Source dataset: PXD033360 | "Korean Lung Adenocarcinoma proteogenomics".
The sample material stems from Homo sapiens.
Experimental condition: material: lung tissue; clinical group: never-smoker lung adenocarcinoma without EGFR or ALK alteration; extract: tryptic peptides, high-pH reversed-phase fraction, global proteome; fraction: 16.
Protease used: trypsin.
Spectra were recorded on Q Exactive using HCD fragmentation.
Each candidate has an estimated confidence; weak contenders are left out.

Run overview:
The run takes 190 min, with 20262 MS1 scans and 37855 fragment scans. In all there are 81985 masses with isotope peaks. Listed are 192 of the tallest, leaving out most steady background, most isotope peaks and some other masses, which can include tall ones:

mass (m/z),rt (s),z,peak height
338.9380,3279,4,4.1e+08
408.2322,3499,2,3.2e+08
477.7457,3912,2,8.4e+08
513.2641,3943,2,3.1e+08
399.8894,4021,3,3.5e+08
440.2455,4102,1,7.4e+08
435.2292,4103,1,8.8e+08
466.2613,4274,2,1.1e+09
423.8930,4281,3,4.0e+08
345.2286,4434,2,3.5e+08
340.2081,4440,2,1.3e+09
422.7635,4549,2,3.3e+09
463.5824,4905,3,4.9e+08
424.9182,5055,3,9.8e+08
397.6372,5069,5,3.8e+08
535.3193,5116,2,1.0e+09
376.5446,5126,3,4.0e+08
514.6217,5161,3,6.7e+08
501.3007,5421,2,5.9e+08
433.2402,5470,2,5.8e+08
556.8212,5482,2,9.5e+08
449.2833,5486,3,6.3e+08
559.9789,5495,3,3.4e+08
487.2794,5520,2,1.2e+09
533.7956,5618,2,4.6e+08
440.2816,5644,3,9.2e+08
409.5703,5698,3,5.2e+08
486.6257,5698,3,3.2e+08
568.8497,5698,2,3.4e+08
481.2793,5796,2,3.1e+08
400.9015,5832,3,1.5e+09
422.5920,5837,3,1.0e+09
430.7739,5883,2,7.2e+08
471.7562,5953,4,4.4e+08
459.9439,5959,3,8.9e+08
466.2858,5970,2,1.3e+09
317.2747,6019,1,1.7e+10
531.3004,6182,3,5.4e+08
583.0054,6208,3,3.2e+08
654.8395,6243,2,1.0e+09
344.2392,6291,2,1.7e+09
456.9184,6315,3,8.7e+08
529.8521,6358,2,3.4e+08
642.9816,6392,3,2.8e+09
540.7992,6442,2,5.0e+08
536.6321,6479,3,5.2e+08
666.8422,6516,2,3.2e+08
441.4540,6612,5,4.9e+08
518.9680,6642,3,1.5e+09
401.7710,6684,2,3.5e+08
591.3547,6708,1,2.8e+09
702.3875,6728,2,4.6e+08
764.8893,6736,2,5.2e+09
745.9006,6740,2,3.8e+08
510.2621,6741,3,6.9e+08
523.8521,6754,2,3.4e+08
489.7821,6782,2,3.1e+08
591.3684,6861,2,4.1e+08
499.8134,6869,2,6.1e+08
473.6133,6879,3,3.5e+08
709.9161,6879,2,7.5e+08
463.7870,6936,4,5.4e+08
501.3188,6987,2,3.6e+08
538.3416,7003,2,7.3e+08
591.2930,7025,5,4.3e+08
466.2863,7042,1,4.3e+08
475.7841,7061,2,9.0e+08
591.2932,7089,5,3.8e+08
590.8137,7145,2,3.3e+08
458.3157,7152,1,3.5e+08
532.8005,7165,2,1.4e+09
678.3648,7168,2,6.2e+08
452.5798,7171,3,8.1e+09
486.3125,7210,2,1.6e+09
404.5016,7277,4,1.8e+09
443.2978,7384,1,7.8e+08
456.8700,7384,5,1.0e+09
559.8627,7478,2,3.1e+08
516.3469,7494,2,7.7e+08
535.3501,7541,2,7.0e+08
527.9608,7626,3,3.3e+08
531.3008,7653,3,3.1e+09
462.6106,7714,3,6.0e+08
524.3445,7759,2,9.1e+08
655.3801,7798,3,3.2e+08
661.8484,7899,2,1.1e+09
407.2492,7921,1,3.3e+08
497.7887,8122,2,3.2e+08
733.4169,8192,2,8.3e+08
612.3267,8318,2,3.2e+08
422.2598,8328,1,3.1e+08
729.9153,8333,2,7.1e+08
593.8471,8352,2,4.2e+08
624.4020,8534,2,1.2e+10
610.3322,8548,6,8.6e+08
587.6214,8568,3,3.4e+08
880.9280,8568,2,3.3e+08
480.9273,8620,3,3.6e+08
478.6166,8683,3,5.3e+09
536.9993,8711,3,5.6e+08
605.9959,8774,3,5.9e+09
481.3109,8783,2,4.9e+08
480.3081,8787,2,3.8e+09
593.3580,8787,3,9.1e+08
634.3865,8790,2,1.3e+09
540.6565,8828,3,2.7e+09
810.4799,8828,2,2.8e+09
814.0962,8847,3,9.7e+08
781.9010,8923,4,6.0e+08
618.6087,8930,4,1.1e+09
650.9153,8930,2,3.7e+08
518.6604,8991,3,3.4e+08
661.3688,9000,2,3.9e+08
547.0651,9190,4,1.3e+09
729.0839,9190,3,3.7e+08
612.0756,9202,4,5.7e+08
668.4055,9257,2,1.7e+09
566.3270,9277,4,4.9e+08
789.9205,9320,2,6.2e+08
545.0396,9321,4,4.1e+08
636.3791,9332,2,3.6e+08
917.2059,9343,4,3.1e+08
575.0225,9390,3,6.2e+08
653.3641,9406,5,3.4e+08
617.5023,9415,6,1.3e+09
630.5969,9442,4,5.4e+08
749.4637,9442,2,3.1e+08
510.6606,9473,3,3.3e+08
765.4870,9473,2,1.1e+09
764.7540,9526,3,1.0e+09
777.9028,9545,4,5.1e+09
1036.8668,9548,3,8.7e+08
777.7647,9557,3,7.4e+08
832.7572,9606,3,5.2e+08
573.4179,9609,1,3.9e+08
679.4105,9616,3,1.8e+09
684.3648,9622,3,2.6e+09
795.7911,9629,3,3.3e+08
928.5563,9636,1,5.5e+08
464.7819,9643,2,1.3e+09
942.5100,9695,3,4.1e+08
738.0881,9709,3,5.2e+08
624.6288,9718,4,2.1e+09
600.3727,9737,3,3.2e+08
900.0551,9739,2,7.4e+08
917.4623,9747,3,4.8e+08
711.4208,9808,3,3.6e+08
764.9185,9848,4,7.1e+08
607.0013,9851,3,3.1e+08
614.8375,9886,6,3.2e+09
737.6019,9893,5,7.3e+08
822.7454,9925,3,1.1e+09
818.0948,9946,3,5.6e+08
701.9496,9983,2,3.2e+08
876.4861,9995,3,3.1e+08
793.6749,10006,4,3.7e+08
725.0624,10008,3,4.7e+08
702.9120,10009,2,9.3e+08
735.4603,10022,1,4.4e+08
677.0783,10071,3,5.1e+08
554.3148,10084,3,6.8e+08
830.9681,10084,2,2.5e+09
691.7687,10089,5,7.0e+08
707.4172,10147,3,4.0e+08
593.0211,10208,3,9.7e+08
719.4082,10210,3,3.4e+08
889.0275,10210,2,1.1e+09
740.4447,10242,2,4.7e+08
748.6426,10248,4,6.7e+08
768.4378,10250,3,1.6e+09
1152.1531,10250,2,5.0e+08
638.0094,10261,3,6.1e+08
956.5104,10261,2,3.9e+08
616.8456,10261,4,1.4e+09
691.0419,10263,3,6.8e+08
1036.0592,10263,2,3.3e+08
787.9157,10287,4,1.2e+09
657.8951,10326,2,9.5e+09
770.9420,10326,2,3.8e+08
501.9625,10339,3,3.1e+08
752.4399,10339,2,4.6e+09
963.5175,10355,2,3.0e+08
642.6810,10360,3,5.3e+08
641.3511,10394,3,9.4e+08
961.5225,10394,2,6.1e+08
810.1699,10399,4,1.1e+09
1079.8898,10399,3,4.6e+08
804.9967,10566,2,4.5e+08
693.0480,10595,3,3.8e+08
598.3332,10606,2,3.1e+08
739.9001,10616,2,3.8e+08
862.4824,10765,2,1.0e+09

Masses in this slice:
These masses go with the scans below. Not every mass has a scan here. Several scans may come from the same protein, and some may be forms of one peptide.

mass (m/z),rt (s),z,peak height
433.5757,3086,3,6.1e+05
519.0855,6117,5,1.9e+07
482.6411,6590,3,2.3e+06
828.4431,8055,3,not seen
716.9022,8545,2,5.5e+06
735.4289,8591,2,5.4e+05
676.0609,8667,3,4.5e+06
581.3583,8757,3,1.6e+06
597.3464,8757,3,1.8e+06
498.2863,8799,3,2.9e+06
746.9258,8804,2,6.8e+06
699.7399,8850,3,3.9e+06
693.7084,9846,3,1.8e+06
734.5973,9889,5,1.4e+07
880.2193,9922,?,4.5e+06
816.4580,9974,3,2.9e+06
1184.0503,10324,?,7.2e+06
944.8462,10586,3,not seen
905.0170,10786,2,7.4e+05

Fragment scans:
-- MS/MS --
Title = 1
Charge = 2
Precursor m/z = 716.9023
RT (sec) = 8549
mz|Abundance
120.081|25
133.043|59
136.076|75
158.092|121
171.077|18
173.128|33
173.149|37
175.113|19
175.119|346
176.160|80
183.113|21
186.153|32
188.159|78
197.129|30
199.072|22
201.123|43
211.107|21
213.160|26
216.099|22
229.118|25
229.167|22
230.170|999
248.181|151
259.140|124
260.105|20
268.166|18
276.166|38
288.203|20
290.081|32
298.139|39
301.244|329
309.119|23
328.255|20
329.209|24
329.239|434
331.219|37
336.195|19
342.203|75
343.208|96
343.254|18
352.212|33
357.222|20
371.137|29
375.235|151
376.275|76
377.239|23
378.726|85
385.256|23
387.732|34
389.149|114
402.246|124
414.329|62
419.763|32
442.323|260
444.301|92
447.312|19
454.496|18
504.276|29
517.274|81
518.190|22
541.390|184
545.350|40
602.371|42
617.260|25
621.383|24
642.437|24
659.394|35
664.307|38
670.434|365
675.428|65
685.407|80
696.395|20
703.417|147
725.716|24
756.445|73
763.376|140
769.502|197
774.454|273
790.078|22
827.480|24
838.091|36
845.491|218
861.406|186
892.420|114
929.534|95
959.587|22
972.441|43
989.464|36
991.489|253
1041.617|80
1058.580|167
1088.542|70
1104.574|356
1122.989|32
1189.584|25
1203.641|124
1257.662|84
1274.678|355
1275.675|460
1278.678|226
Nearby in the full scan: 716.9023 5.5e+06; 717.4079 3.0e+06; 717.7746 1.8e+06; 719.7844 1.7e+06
Best hit: (tmt)-VIVEVC(cam)EVTR - secure
Fragment matches: 133.043 imm. C(cam), 158.092 y(1)-NH3, 175.119 y(1), 230.170 cleaved tag, 259.140 y(2)-NH3, 276.166 y(2), 301.244 a(1), 329.239 b(1), 342.203 int. IVE, 357.222 y(3)-H2O, 371.137 int. EVC(cam)-H2O, 375.235 y(3), 389.149 int. EVC(cam), 414.329 a(2), 442.323 b(2), 504.276 y(4), 518.190 int. EVC(cam)E, 541.390 b(3), 642.437 a(4), 664.307 y(5), 670.434 b(4), 763.376 y(6), 769.502 b(5), 892.420 y(7), 929.534 b(6), 991.489 y(8), 1058.580 b(7), 1104.574 y(9)
Further peaks fit a co-eluting peptide: (tmt)-TLTGTAALTVQSQEDNLR/3 at m/z 716.39, with 288.203 y(2), 402.246 y(3), 444.301 b(2), 517.274 y(4), 545.350 b(3), 602.371 b(4), 703.417 b(5), 774.454 b(6), 845.491 b(7), 861.406 y(7), 989.464 y(8), 1189.584 y(10)

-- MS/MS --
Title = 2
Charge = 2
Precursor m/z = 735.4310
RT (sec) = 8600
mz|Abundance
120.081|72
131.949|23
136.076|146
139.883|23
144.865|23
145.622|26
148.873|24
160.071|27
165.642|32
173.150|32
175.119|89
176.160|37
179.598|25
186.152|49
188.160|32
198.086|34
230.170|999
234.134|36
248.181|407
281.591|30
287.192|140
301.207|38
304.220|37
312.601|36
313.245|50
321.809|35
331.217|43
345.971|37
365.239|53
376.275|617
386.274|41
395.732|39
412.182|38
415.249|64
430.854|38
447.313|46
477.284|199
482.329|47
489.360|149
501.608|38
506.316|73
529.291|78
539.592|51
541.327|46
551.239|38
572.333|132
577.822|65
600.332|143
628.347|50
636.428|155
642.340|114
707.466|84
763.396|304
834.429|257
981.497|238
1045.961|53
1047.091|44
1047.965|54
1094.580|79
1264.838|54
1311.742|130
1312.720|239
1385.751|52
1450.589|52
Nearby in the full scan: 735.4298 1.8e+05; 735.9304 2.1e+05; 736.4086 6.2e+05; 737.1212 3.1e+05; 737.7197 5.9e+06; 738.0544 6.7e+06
Best hit: (tmt)-GQGGAYAFLK(tmt) - secure
Fragment matches: 120.081 imm. F, 136.076 imm. Y, 230.170 cleaved tag, 287.192 b(1), 376.275 y(1), 415.249 b(2), 489.360 y(2), 529.291 b(4), 572.333 a(5), 600.332 b(5), 636.428 y(3), 707.466 y(4), 763.396 b(6), 834.429 b(7), 981.497 b(8), 1094.580 b(9)

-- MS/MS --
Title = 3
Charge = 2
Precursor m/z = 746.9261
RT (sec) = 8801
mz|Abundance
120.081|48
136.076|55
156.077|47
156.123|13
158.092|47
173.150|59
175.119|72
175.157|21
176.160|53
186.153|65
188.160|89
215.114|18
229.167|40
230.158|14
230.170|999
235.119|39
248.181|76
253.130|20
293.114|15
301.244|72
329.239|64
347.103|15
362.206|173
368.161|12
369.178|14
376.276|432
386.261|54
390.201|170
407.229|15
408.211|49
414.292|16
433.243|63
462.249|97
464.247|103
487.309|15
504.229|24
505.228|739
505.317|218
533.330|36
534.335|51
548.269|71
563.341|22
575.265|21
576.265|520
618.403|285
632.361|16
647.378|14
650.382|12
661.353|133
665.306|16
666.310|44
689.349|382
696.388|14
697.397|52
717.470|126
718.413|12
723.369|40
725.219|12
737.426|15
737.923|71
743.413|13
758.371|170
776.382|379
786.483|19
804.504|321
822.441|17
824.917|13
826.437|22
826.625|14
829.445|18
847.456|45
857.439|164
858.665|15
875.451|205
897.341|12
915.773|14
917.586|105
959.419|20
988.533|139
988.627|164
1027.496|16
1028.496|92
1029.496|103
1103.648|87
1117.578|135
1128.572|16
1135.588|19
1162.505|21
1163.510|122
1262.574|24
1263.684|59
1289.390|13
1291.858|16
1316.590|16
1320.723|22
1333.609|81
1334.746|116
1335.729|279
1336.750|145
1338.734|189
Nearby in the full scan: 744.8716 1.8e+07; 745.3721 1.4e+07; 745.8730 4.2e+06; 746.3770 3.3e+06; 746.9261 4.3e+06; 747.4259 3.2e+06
Best hit: (tmt)-C(cam)DAISVLEK(tmt) - secure
Fragment matches: 230.170 cleaved tag, 362.206 a(1), 376.276 y(1), 390.201 b(1), 487.309 y(2)-H2O, 505.228 b(2), 505.317 y(2), 548.269 a(3), 576.265 b(3), 618.403 y(3), 661.353 a(4), 689.349 b(4), 717.470 y(4), 737.923 parent-H2O 2+, 758.371 b(5)-H2O, 776.382 b(5), 804.504 y(5), 847.456 a(6), 857.439 b(6)-H2O, 875.451 b(6), 917.586 y(6), 988.533 b(7), 988.627 y(7), 1103.648 y(8), 1117.578 b(8)

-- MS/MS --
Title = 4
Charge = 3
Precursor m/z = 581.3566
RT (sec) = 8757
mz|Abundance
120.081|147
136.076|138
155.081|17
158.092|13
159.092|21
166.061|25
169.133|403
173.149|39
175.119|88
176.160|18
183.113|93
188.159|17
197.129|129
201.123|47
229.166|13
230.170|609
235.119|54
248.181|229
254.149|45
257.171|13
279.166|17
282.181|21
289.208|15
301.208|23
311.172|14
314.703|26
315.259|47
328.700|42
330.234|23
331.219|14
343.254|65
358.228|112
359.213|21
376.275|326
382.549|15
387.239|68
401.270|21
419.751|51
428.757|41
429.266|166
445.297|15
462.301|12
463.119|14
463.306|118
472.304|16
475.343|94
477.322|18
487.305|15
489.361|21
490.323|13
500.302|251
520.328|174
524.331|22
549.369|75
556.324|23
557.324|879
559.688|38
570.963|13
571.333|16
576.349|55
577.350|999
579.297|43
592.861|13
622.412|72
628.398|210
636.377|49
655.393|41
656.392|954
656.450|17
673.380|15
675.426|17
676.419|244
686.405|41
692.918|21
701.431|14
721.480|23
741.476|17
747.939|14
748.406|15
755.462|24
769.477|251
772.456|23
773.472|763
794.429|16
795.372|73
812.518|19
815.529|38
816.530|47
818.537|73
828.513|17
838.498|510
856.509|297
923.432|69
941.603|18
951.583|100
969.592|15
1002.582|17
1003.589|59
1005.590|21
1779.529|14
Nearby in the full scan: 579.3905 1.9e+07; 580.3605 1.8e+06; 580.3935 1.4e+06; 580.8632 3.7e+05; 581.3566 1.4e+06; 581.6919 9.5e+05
Best hit: (tmt)-QAAGVISLPVGGSK(tmt) - secure
Fragment matches: 169.133 int. PV-CO, 183.113 int. IS-H2O, 197.129 int. PV, 201.123 int. IS, 230.170 cleaved tag, 254.149 int. PVG, 311.172 int. PVGG, 330.234 a(1), 358.228 b(1), 376.275 y(1), 387.239 y(6) 2+, 401.270 a(2), 429.266 b(2), 445.297 y(2)-H2O, 463.306 y(2), 472.304 a(3), 500.302 b(3), 520.328 y(3), 557.324 b(4), 577.350 y(4), 628.398 a(5), 656.392 b(5), 676.419 y(5), 692.918 y(13) 2+, 741.476 a(6), 755.462 y(6)-H2O, 769.477 b(6), 773.472 y(6), 828.513 a(7), 838.498 b(7)-H2O, 856.509 b(7), 941.603 a(8), 951.583 b(8)-H2O, 969.592 b(8)

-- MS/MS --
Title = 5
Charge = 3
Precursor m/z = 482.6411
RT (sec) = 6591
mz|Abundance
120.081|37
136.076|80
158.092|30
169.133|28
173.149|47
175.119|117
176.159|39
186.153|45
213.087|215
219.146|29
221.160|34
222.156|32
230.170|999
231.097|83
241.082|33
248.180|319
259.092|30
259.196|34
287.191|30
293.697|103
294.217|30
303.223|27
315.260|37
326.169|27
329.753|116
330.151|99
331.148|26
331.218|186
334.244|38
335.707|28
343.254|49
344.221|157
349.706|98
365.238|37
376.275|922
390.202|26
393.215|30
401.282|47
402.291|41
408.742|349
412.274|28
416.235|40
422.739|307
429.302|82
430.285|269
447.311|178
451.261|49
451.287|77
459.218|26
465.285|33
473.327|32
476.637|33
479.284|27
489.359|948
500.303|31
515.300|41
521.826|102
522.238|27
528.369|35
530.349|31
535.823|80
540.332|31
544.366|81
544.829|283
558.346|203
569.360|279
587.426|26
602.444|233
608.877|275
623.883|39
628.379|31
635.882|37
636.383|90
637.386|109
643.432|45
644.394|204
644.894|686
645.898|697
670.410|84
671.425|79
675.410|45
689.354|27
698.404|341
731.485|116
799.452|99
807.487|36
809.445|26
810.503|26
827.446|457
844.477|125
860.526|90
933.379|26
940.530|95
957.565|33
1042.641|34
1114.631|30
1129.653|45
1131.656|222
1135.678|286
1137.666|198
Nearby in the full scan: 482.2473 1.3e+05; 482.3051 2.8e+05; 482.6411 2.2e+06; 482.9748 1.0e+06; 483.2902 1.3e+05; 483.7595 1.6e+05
Best hit: (tmt)-TVREEILK(tmt) - secure
Fragment matches: 230.170 cleaved tag, 293.697 b(3) 2+, 303.223 a(1), 331.218 b(1), 349.706 b(4)-NH3 2+, 376.275 y(1), 402.291 a(2), 412.274 b(2)-H2O, 422.739 b(5) 2+, 430.285 b(2), 476.637 parent-H2O 3+, 479.284 b(6) 2+, 489.359 y(2), 500.303 y(6)-NH3 2+, 535.823 b(7) 2+, 569.360 b(3)-NH3, 602.444 y(3), 698.404 b(4)-NH3, 731.485 y(4), 827.446 b(5)-NH3, 844.477 b(5), 860.526 y(5), 940.530 b(6)-NH3

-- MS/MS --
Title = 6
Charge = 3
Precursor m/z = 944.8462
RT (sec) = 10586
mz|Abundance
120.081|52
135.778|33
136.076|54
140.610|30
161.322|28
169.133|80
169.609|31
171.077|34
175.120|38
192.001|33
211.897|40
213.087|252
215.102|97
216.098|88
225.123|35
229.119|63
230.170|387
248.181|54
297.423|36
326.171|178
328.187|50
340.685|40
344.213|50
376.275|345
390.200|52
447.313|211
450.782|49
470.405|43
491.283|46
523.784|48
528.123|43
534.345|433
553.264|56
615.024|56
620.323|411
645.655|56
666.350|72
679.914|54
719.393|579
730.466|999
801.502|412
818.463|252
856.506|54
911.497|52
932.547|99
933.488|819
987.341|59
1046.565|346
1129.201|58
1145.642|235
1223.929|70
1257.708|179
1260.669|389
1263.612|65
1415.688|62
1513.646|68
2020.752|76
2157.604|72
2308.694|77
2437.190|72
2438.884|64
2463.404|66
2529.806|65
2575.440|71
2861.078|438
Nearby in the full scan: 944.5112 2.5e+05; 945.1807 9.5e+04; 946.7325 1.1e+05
Best hit: (tmt)-NFEVVDLVDVNTPDLMAPVSAK(tmt) via the M+1 peak - probable
Fragment matches: 120.081 imm. F, 213.087 int. PD, 215.102 int. VD, 216.098 int. NT, 229.119 int. EV, 230.170 cleaved tag, 326.171 int. PDL, 328.187 int. EVV, 344.213 b(1), 376.275 y(1), 447.313 y(2), 491.283 b(2), 534.345 y(3), 620.323 b(3), 719.393 b(4), 730.466 y(5), 801.502 y(6), 818.463 b(5), 932.547 y(7), 933.488 b(6), 1046.565 b(7), 1145.642 b(8), 1257.708 y(10), 1260.669 b(9)

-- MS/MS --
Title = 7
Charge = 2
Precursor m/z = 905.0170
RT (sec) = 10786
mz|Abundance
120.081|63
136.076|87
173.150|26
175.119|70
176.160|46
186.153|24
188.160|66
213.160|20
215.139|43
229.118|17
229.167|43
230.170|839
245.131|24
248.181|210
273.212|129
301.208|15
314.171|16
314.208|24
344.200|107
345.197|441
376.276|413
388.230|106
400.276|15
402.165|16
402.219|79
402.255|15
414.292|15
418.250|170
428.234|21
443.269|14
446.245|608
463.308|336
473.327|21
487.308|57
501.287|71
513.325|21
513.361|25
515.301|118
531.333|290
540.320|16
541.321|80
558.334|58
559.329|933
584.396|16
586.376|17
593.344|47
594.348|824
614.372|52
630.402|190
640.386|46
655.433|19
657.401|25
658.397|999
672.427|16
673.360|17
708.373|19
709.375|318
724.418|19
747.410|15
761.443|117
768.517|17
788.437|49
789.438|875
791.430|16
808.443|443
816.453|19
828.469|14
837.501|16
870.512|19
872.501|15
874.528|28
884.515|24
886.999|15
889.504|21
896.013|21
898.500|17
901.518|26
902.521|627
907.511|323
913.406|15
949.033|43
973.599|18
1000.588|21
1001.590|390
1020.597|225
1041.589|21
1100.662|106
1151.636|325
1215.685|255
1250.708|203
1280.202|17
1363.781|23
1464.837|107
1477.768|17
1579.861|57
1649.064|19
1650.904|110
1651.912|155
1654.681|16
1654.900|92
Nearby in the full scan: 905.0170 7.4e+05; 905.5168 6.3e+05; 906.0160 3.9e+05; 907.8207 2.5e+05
Best hit: (tmt)-DTLVMLVVDMSK(tmt) - secure
Fragment matches: 213.160 int. LV, 215.139 int. TL, 230.170 cleaved tag, 245.131 int. ML, 314.171 int. VVD, 314.208 int. TLV, 344.200 int. LVM, 345.197 b(1), 376.276 y(1), 418.250 a(2), 428.234 b(2)-H2O, 443.269 int. VMLV, 446.245 b(2), 463.308 y(2), 531.333 a(3), 541.321 b(3)-H2O, 559.329 b(3), 594.348 y(3), 630.402 a(4), 640.386 b(4)-H2O, 658.397 b(4), 709.375 y(4), 761.443 a(5), 789.438 b(5), 808.443 y(5), 874.528 a(6), 884.515 b(6)-H2O, 889.504 y(6)-H2O, 896.013 parent-H2O 2+, 902.521 b(6), 907.511 y(6), 973.599 a(7), 1001.590 b(7), 1020.597 y(7), 1100.662 b(8), 1151.636 y(8), 1215.685 b(9), 1250.708 y(9), 1363.781 y(10), 1464.837 y(11)

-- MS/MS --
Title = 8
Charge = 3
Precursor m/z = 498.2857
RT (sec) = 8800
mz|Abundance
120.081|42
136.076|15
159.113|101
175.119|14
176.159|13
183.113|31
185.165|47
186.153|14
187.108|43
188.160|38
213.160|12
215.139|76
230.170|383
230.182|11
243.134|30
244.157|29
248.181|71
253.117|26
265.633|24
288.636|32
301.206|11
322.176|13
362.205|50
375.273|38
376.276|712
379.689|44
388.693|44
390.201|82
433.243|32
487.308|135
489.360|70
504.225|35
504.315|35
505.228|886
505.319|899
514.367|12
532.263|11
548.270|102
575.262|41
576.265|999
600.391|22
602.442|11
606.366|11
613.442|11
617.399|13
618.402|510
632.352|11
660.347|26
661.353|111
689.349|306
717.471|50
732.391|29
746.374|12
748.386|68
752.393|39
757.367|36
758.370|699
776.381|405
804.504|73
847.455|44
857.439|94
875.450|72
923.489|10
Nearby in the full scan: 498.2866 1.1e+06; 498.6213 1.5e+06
Same neutral mass as scan 3, at another charge and at about the same time. The peaks in common include that scan's b(4), b(5), b(6), y(1), y(2), y(3), y(4) and y(5).
Best hit: (tmt)-C(cam)DAISVLEK(tmt) - secure
Fragment matches: 159.113 int. SV-CO, 185.165 int. VL-CO, 187.108 int. SV, 213.160 int. VL, 215.139 int. LE-CO, 230.170 cleaved tag, 243.134 int. LE, 244.157 y(2)-H2O 2+, 362.205 a(1), 376.276 y(1), 390.201 b(1), 487.308 y(2)-H2O, 505.228 b(2), 505.319 y(2), 548.270 a(3), 576.265 b(3), 600.391 y(3)-H2O, 618.402 y(3), 661.353 a(4), 689.349 b(4), 717.471 y(4), 748.386 a(5), 758.370 b(5)-H2O, 776.381 b(5), 804.504 y(5), 847.455 a(6), 857.439 b(6)-H2O, 875.450 b(6)

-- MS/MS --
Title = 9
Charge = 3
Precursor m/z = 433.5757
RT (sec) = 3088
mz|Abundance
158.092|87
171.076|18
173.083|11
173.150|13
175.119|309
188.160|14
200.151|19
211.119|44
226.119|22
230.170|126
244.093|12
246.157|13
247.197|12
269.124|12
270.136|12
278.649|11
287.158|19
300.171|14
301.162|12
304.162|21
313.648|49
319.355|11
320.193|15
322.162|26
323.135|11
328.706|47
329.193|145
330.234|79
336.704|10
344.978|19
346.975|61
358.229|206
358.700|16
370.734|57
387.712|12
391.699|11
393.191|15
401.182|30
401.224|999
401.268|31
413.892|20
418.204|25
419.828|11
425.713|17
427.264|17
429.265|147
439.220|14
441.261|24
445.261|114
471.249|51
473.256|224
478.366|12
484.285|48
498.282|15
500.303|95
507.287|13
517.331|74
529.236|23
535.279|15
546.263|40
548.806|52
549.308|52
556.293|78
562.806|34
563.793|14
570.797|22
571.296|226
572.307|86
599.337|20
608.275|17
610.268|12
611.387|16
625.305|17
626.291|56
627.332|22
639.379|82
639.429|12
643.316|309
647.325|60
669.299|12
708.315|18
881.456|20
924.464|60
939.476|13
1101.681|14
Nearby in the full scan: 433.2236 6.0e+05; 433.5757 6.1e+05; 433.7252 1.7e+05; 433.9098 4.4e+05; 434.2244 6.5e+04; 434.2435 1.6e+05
Best hit: (tmt)-QAARPQNER - secure
Fragment matches: 158.092 y(1)-NH3, 175.119 y(1), 230.170 cleaved tag, 304.162 y(2), 313.648 y(5)-NH3 2+, 320.193 b(4)-NH3 2+, 322.162 y(5) 2+, 328.706 b(4) 2+, 330.234 a(1), 358.229 b(1), 391.699 y(6)-NH3 2+, 401.182 y(3)-NH3, 401.268 a(2), 418.204 y(3), 429.265 b(2), 441.261 b(6) 2+, 471.249 y(8) 2+, 498.282 b(7) 2+, 500.303 b(3), 529.236 y(4)-NH3, 546.263 y(4), 562.806 b(8) 2+, 625.305 y(5)-H2O, 626.291 y(5)-NH3, 639.379 b(4)-NH3, 643.316 y(5), 924.464 y(8)-NH3

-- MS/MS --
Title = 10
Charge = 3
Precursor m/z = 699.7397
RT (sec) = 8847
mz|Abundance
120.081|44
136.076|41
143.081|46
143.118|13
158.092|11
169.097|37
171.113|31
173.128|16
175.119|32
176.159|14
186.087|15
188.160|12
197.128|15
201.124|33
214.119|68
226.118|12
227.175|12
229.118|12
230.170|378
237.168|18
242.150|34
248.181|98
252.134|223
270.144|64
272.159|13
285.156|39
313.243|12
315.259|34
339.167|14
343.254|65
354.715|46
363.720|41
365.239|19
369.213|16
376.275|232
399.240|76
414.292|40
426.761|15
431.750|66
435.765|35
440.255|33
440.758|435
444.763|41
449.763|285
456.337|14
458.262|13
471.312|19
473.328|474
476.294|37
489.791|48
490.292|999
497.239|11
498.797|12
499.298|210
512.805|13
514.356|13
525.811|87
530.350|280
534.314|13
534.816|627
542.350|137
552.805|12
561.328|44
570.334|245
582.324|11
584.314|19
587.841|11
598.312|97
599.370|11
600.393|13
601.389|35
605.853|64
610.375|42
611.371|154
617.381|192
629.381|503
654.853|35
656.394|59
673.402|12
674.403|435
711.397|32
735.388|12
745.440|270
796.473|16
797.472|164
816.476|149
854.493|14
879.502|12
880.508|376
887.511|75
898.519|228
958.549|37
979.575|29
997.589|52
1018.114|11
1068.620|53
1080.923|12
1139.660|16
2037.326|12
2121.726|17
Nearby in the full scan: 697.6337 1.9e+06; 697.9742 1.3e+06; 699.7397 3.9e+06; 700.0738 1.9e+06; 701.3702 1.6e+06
Best hit: (tmt)-LAGASPATVAAAAAAGSGPK(tmt) - secure
Fragment matches: 143.081 int. AA, 143.118 int. VA-CO, 169.097 int. PA, 171.113 int. VA, 173.128 int. TV-CO, 201.124 int. TV, 214.119 int. AAA, 230.170 cleaved tag, 237.168 y(2) 2+, 242.150 int. VAA, 252.134 int. PAT-H2O, 270.144 int. PAT, 272.159 int. ATV, 285.156 int. AAAA, 315.259 a(1), 343.254 b(1), 369.213 int. PATV, 376.275 y(1), 414.292 b(2), 471.312 b(3), 473.328 y(2), 514.356 a(4), 530.350 y(3), 542.350 b(4), 599.370 y(4)-H2O, 601.389 a(5), 611.371 b(5)-H2O, 617.381 y(4), 629.381 b(5), 656.394 y(5)-H2O, 674.403 y(5), 745.440 y(6), 797.472 b(7), 816.476 y(7), 880.508 b(8)-H2O, 887.511 y(8), 898.519 b(8), 958.549 y(9), 979.575 b(9)-H2O, 997.589 b(9), 1068.620 b(10), 1139.660 b(11)

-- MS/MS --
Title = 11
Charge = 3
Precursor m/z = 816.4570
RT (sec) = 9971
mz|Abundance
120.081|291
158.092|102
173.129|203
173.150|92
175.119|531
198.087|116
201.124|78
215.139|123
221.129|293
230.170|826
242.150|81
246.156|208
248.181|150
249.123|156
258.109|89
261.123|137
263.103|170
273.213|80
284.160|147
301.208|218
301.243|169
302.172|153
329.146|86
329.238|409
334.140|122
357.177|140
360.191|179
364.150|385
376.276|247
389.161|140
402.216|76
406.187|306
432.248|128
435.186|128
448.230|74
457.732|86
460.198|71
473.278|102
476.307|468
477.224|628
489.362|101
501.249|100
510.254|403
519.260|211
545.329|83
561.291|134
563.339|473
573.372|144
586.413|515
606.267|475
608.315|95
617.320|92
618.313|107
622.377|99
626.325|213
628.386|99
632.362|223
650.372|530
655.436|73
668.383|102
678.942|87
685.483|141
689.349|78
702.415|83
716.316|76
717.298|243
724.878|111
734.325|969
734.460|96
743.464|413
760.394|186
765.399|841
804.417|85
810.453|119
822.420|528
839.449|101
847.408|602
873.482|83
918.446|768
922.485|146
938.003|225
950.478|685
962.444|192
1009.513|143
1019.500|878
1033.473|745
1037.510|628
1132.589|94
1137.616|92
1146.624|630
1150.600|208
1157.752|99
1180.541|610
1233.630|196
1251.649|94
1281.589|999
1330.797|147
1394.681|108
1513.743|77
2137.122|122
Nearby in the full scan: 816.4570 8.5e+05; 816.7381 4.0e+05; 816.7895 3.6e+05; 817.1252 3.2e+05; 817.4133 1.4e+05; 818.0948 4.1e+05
Best hit: (tmt)-AMEGAGTDEK(tmt)ALIEILATR - probable
Fragment matches: 158.092 y(1)-NH3, 175.119 y(1), 230.170 cleaved tag, 273.213 a(1), 301.208 b(1), 432.248 b(2), 561.291 b(3), 573.372 y(5), 618.313 b(4), 678.942 y(10) 2+, 689.349 b(5), 702.415 y(6), 724.878 b(10) 2+, 734.460 y(11)-H2O 2+, 743.464 y(11) 2+, 760.394 b(11) 2+, 810.453 parent-H2O 3+, 873.482 b(13) 2+, 938.003 b(14) 2+, 962.444 b(8)

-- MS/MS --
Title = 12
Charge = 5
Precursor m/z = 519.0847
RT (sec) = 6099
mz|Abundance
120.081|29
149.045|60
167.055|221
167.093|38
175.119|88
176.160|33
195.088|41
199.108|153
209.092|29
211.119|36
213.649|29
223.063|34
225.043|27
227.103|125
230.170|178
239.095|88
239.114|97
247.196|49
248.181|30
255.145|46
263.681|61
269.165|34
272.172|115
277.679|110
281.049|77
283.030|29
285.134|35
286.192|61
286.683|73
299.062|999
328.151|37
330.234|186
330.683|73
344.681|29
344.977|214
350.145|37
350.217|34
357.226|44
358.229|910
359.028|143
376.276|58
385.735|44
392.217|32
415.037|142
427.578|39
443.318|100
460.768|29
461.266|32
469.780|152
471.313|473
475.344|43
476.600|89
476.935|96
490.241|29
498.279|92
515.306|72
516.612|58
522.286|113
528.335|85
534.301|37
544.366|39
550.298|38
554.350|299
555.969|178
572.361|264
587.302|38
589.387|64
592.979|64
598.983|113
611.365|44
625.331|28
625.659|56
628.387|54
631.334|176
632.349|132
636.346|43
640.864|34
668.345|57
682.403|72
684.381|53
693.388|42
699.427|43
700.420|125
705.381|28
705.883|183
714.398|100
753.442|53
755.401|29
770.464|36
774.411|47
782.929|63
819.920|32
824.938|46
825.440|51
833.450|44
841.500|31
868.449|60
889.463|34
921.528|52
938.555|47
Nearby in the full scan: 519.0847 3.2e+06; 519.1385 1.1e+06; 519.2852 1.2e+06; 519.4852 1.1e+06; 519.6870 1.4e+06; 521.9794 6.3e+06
Best hit: (tmt)-QLTQPETHFGREPAAAISRPR - secure
Fragment matches: 120.081 imm. F, 175.119 y(1), 199.108 int. PE-CO, 209.092 int. PE-H2O, 211.119 int. TH-CO, 227.103 int. PE, 230.170 cleaved tag, 239.114 int. TH, 255.145 y(2)-NH3, 272.172 y(2), 285.134 int. HF, 328.151 int. PET, 330.234 a(1), 350.217 y(6) 2+, 357.226 int. ISR, 358.229 b(1), 385.735 y(7) 2+, 427.578 y(12) 3+, 443.318 a(2), 461.266 y(9)-NH3 2+, 469.780 y(9) 2+, 471.313 b(2), 476.600 y(13) 3+, 476.935 y(13) 3+ M+1, 490.241 int. FGRE, 498.279 y(4)-NH3, 515.306 y(4), 522.286 y(14) 3+, 534.301 y(10) 2+, 544.366 a(3), 554.350 b(3)-H2O, 555.969 y(15) 3+, 572.361 b(3), 598.983 y(16) 3+, 611.365 y(5)-NH3, 628.387 y(5), 631.334 y(17) 3+, 632.349 y(12)-NH3 2+, 640.864 y(12) 2+, 682.403 b(4)-H2O, 699.427 y(6), 700.420 b(4), 705.883 y(13)-NH3 2+, 714.398 y(13) 2+, 753.442 y(7)-NH3, 770.464 y(7), 774.411 y(14)-NH3 2+, 782.929 y(14) 2+, 824.938 y(15)-NH3 2+, 825.440 y(15)-NH3 2+ M+1, 833.450 y(15) 2+, 841.500 y(8), 889.463 y(16)-NH3 2+, 921.528 y(9)-NH3, 938.555 y(9)

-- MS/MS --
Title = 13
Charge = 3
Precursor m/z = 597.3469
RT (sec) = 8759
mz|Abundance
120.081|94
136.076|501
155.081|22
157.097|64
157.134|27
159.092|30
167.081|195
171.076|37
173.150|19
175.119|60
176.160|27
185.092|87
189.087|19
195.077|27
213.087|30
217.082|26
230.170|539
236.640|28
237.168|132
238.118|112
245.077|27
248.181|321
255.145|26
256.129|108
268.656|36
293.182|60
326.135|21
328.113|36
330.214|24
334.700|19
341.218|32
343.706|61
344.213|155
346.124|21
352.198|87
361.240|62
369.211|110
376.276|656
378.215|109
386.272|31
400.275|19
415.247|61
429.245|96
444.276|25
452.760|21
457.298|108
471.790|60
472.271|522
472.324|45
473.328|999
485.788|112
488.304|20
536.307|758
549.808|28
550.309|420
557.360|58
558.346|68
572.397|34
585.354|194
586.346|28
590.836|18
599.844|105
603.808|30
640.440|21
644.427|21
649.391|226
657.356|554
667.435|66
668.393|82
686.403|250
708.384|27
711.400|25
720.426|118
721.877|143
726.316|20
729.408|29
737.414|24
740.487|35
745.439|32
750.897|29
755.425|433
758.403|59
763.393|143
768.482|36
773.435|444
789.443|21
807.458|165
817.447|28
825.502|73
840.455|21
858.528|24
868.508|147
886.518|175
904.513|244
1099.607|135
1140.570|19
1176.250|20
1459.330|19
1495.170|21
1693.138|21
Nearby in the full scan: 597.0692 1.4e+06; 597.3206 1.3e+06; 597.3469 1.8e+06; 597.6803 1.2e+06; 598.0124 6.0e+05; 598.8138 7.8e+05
Best hit: (tmt)-NQLTSLPSAIC(cam)K(tmt) - secure
Fragment matches: 157.097 int. PS-CO, 167.081 int. PS-H2O, 171.076 int. TS-H2O, 185.092 int. PS, 189.087 int. TS, 230.170 cleaved tag, 238.118 int. PSA-H2O, 256.129 int. PSA, 268.656 y(2) 2+, 344.213 b(1), 369.211 int. LPSA, 376.276 y(1), 444.276 a(2), 452.760 y(6) 2+, 472.271 b(2), 536.307 y(2), 557.360 a(3), 585.354 b(3), 649.391 y(3), 668.393 b(4)-H2O, 686.403 b(4), 720.426 y(4), 745.439 a(5), 755.425 b(5)-H2O, 773.435 b(5), 789.443 y(5)-H2O, 807.458 y(5), 858.528 a(6), 868.508 b(6)-H2O, 886.518 b(6), 904.513 y(6)

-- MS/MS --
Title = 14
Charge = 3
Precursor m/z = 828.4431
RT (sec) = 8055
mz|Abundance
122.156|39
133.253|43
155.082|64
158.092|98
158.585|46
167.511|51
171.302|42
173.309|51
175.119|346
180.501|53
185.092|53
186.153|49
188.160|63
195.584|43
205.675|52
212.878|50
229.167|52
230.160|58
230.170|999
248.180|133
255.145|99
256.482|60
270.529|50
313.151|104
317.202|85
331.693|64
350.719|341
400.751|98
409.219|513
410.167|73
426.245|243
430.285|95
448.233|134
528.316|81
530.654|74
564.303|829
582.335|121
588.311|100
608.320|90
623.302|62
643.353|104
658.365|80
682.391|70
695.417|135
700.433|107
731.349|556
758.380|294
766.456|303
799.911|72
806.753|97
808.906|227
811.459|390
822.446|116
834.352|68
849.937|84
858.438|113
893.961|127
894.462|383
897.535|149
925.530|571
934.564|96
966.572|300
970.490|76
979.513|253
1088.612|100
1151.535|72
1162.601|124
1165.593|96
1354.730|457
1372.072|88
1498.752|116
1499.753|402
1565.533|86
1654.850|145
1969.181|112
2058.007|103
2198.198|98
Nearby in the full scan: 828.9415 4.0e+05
Best hit: (tmt)-SLGGRQPSDSVSDTVALGVPGPR via the M+2 peak - probable
Fragment matches: 155.082 int. PG, 158.092 y(1)-NH3, 175.119 y(1), 185.092 int. PS, 230.170 cleaved tag, 255.145 y(2)-NH3, 313.151 int. QPS, 317.202 b(1), 350.719 b(5) 2+, 409.219 y(4)-NH3, 426.245 y(4), 430.285 b(2), 564.303 b(9) 2+, 582.335 y(6), 695.417 y(7), 700.433 b(5), 758.380 b(13) 2+, 766.456 y(8), 808.906 b(14) 2+, 811.459 b(6)-NH3, 858.438 b(15) 2+, 893.961 b(16) 2+, 894.462 b(16) 2+ M+1, 966.572 y(10), 970.490 b(18)-NH3 2+, 1354.730 y(14)

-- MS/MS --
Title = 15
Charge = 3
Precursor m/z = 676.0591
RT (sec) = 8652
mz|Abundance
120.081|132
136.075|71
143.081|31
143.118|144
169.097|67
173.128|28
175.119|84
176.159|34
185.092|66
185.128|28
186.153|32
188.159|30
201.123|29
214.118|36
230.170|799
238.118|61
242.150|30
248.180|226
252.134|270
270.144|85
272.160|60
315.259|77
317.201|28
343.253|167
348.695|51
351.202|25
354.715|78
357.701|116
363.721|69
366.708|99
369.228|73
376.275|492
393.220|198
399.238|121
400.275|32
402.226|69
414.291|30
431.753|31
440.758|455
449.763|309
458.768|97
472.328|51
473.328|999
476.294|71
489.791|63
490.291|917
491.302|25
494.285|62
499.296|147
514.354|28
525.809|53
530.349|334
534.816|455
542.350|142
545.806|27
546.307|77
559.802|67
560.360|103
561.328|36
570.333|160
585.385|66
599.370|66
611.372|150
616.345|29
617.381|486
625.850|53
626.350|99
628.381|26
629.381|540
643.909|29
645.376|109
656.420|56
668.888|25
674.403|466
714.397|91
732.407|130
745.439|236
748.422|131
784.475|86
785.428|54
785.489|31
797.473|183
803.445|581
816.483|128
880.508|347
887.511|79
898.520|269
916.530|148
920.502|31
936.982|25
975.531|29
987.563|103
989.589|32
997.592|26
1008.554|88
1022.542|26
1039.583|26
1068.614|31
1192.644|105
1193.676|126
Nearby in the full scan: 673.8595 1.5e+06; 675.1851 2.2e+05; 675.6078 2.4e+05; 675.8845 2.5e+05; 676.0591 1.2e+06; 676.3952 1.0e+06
Best hit: (tmt)-LAGASPATVAAAAAGSGPK(tmt) - secure
Fragment matches: 214.118 int. AAA, 230.170 cleaved tag, 242.150 int. VAA, 252.134 int. PAT-H2O, 270.144 int. PAT, 272.160 int. ATV, 315.259 a(1), 343.253 b(1), 376.275 y(1), 414.291 b(2), 473.328 y(2), 514.354 a(4), 530.349 y(3), 542.350 b(4), 599.370 y(4)-H2O, 611.372 b(5)-H2O, 617.381 y(4), 629.381 b(5), 674.403 y(5), 745.439 y(6), 797.473 b(7), 816.483 y(7), 880.508 b(8)-H2O, 887.511 y(8), 898.520 b(8), 997.592 b(9), 1068.614 b(10)

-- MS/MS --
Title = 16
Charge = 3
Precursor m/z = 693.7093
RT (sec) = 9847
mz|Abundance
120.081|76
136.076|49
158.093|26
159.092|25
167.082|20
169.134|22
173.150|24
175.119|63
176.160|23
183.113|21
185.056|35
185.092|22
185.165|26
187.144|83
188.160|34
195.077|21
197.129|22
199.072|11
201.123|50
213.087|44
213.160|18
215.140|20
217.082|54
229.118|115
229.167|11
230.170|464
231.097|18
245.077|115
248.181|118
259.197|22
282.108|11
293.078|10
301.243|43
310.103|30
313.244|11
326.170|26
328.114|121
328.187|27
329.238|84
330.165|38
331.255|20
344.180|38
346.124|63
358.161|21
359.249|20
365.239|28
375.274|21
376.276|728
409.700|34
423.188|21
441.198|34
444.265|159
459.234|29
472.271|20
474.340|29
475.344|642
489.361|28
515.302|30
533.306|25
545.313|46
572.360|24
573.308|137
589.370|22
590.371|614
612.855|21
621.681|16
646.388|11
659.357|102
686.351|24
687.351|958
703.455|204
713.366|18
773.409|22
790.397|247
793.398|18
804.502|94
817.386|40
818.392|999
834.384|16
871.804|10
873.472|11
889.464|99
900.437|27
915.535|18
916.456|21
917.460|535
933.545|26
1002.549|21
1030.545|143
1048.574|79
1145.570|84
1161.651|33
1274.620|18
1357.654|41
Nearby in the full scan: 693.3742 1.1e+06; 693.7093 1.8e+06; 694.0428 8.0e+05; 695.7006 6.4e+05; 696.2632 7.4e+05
Best hit: (tmt)-VDENMVIDETLDVK(tmt) via the M+1 peak - secure
Fragment matches: 185.165 int. VI-CO, 187.144 int. TL-CO, 197.129 int. TL-H2O, 201.123 int. ID-CO, 213.087 int. ET-H2O, 213.160 int. VI, 215.140 int. TL, 217.082 int. DE-CO, 229.118 int. ID, 230.170 cleaved tag, 231.097 int. ET, 245.077 int. DE, 301.243 a(1), 326.170 int. ETL-H2O, 328.114 int. DET-H2O, 328.187 int. VID, 329.238 b(1), 330.165 int. TLD, 344.180 int. ETL, 346.124 int. DET, 358.161 int. IDE, 359.249 y(1)-NH3, 376.276 y(1), 444.265 b(2), 475.344 y(2), 545.313 a(3), 572.360 y(3)-H2O, 573.308 b(3), 590.371 y(3), 659.357 a(4), 687.351 b(4), 703.455 y(4), 790.397 a(5), 804.502 y(5), 818.392 b(5), 889.464 a(6), 900.437 b(6)-NH3, 915.535 y(6)-H2O, 917.460 b(6), 933.545 y(6), 1002.549 a(7), 1030.545 b(7), 1048.574 y(7), 1145.570 b(8), 1161.651 y(8), 1274.620 b(9), 1357.654 b(10)-H2O

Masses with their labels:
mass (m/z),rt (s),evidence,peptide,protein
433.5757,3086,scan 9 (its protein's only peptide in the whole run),(tmt)-QAARPQNER,PACS2 (rests on one peptide)
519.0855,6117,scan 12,(tmt)-QLTQPETHFGREPAAAISRPR,DBNL
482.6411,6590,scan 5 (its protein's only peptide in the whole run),(tmt)-TVREEILK(tmt),TCN2 (rests on one peptide)
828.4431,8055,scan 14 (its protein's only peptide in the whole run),(tmt)-SLGGRQPSDSVSDTVALGVPGPR via the M+2 peak,PACS2 (rests on one peptide)
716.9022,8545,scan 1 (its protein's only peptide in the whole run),(tmt)-VIVEVC(cam)EVTR,TXNIP (rests on one peptide)
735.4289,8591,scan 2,(tmt)-GQGGAYAFLK(tmt),RBM15B
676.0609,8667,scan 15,(tmt)-LAGASPATVAAAAAGSGPK(tmt),a variant or close relative of FLII
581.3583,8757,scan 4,(tmt)-QAAGVISLPVGGSK(tmt),RBM15B
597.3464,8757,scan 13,(tmt)-NQLTSLPSAIC(cam)K(tmt),FLII
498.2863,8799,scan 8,(tmt)-C(cam)DAISVLEK(tmt),DYNC1LI1
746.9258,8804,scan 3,(tmt)-C(cam)DAISVLEK(tmt),DYNC1LI1
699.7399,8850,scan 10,(tmt)-LAGASPATVAAAAAAGSGPK(tmt),FLII
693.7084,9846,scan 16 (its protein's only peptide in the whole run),(tmt)-VDENMVIDETLDVK(tmt) via the M+1 peak,APLP2 (rests on one peptide)
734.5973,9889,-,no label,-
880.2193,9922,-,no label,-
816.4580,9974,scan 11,(tmt)-AMEGAGTDEK(tmt)ALIEILATR,ANXA6
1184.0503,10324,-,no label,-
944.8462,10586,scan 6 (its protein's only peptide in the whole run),(tmt)-NFEVVDLVDVNTPDLMAPVSAK(tmt) via the M+1 peak,TXNIP (rests on one peptide)
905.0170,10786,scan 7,(tmt)-DTLVMLVVDMSK(tmt),DYNC1LI1

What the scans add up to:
- Scans 1 and 6: 2 peptides of Thioredoxin-interacting protein (TXNIP, Q9H3M7). These scans cover residues 31-40 and 142-163 of its 391 residues.
- Scans 2 and 4: 2 peptides of Putative RNA-binding protein 15B (RBM15B, Q8NDT2). These scans cover residues 374-383 and 832-845 of its 890 residues.
- Scans 3, 7 and 8: 2 peptides of Cytoplasmic dynein 1 light intermediate chain 1 (DYNC1LI1, Q9Y6G9). These scans cover residues 143-154 and 247-255 of its 523 residues.
- Scans 9 and 14: 2 peptides of Phosphofurin acidic cluster sorting protein 2 (PACS2, Q86VP3). These scans cover residues 359-381 and 442-450 of its 889 residues.
- Scans 10, 13 and 15: 3 peptides of Protein flightless-1 homolog (FLII, Q13045) or of its close relatives.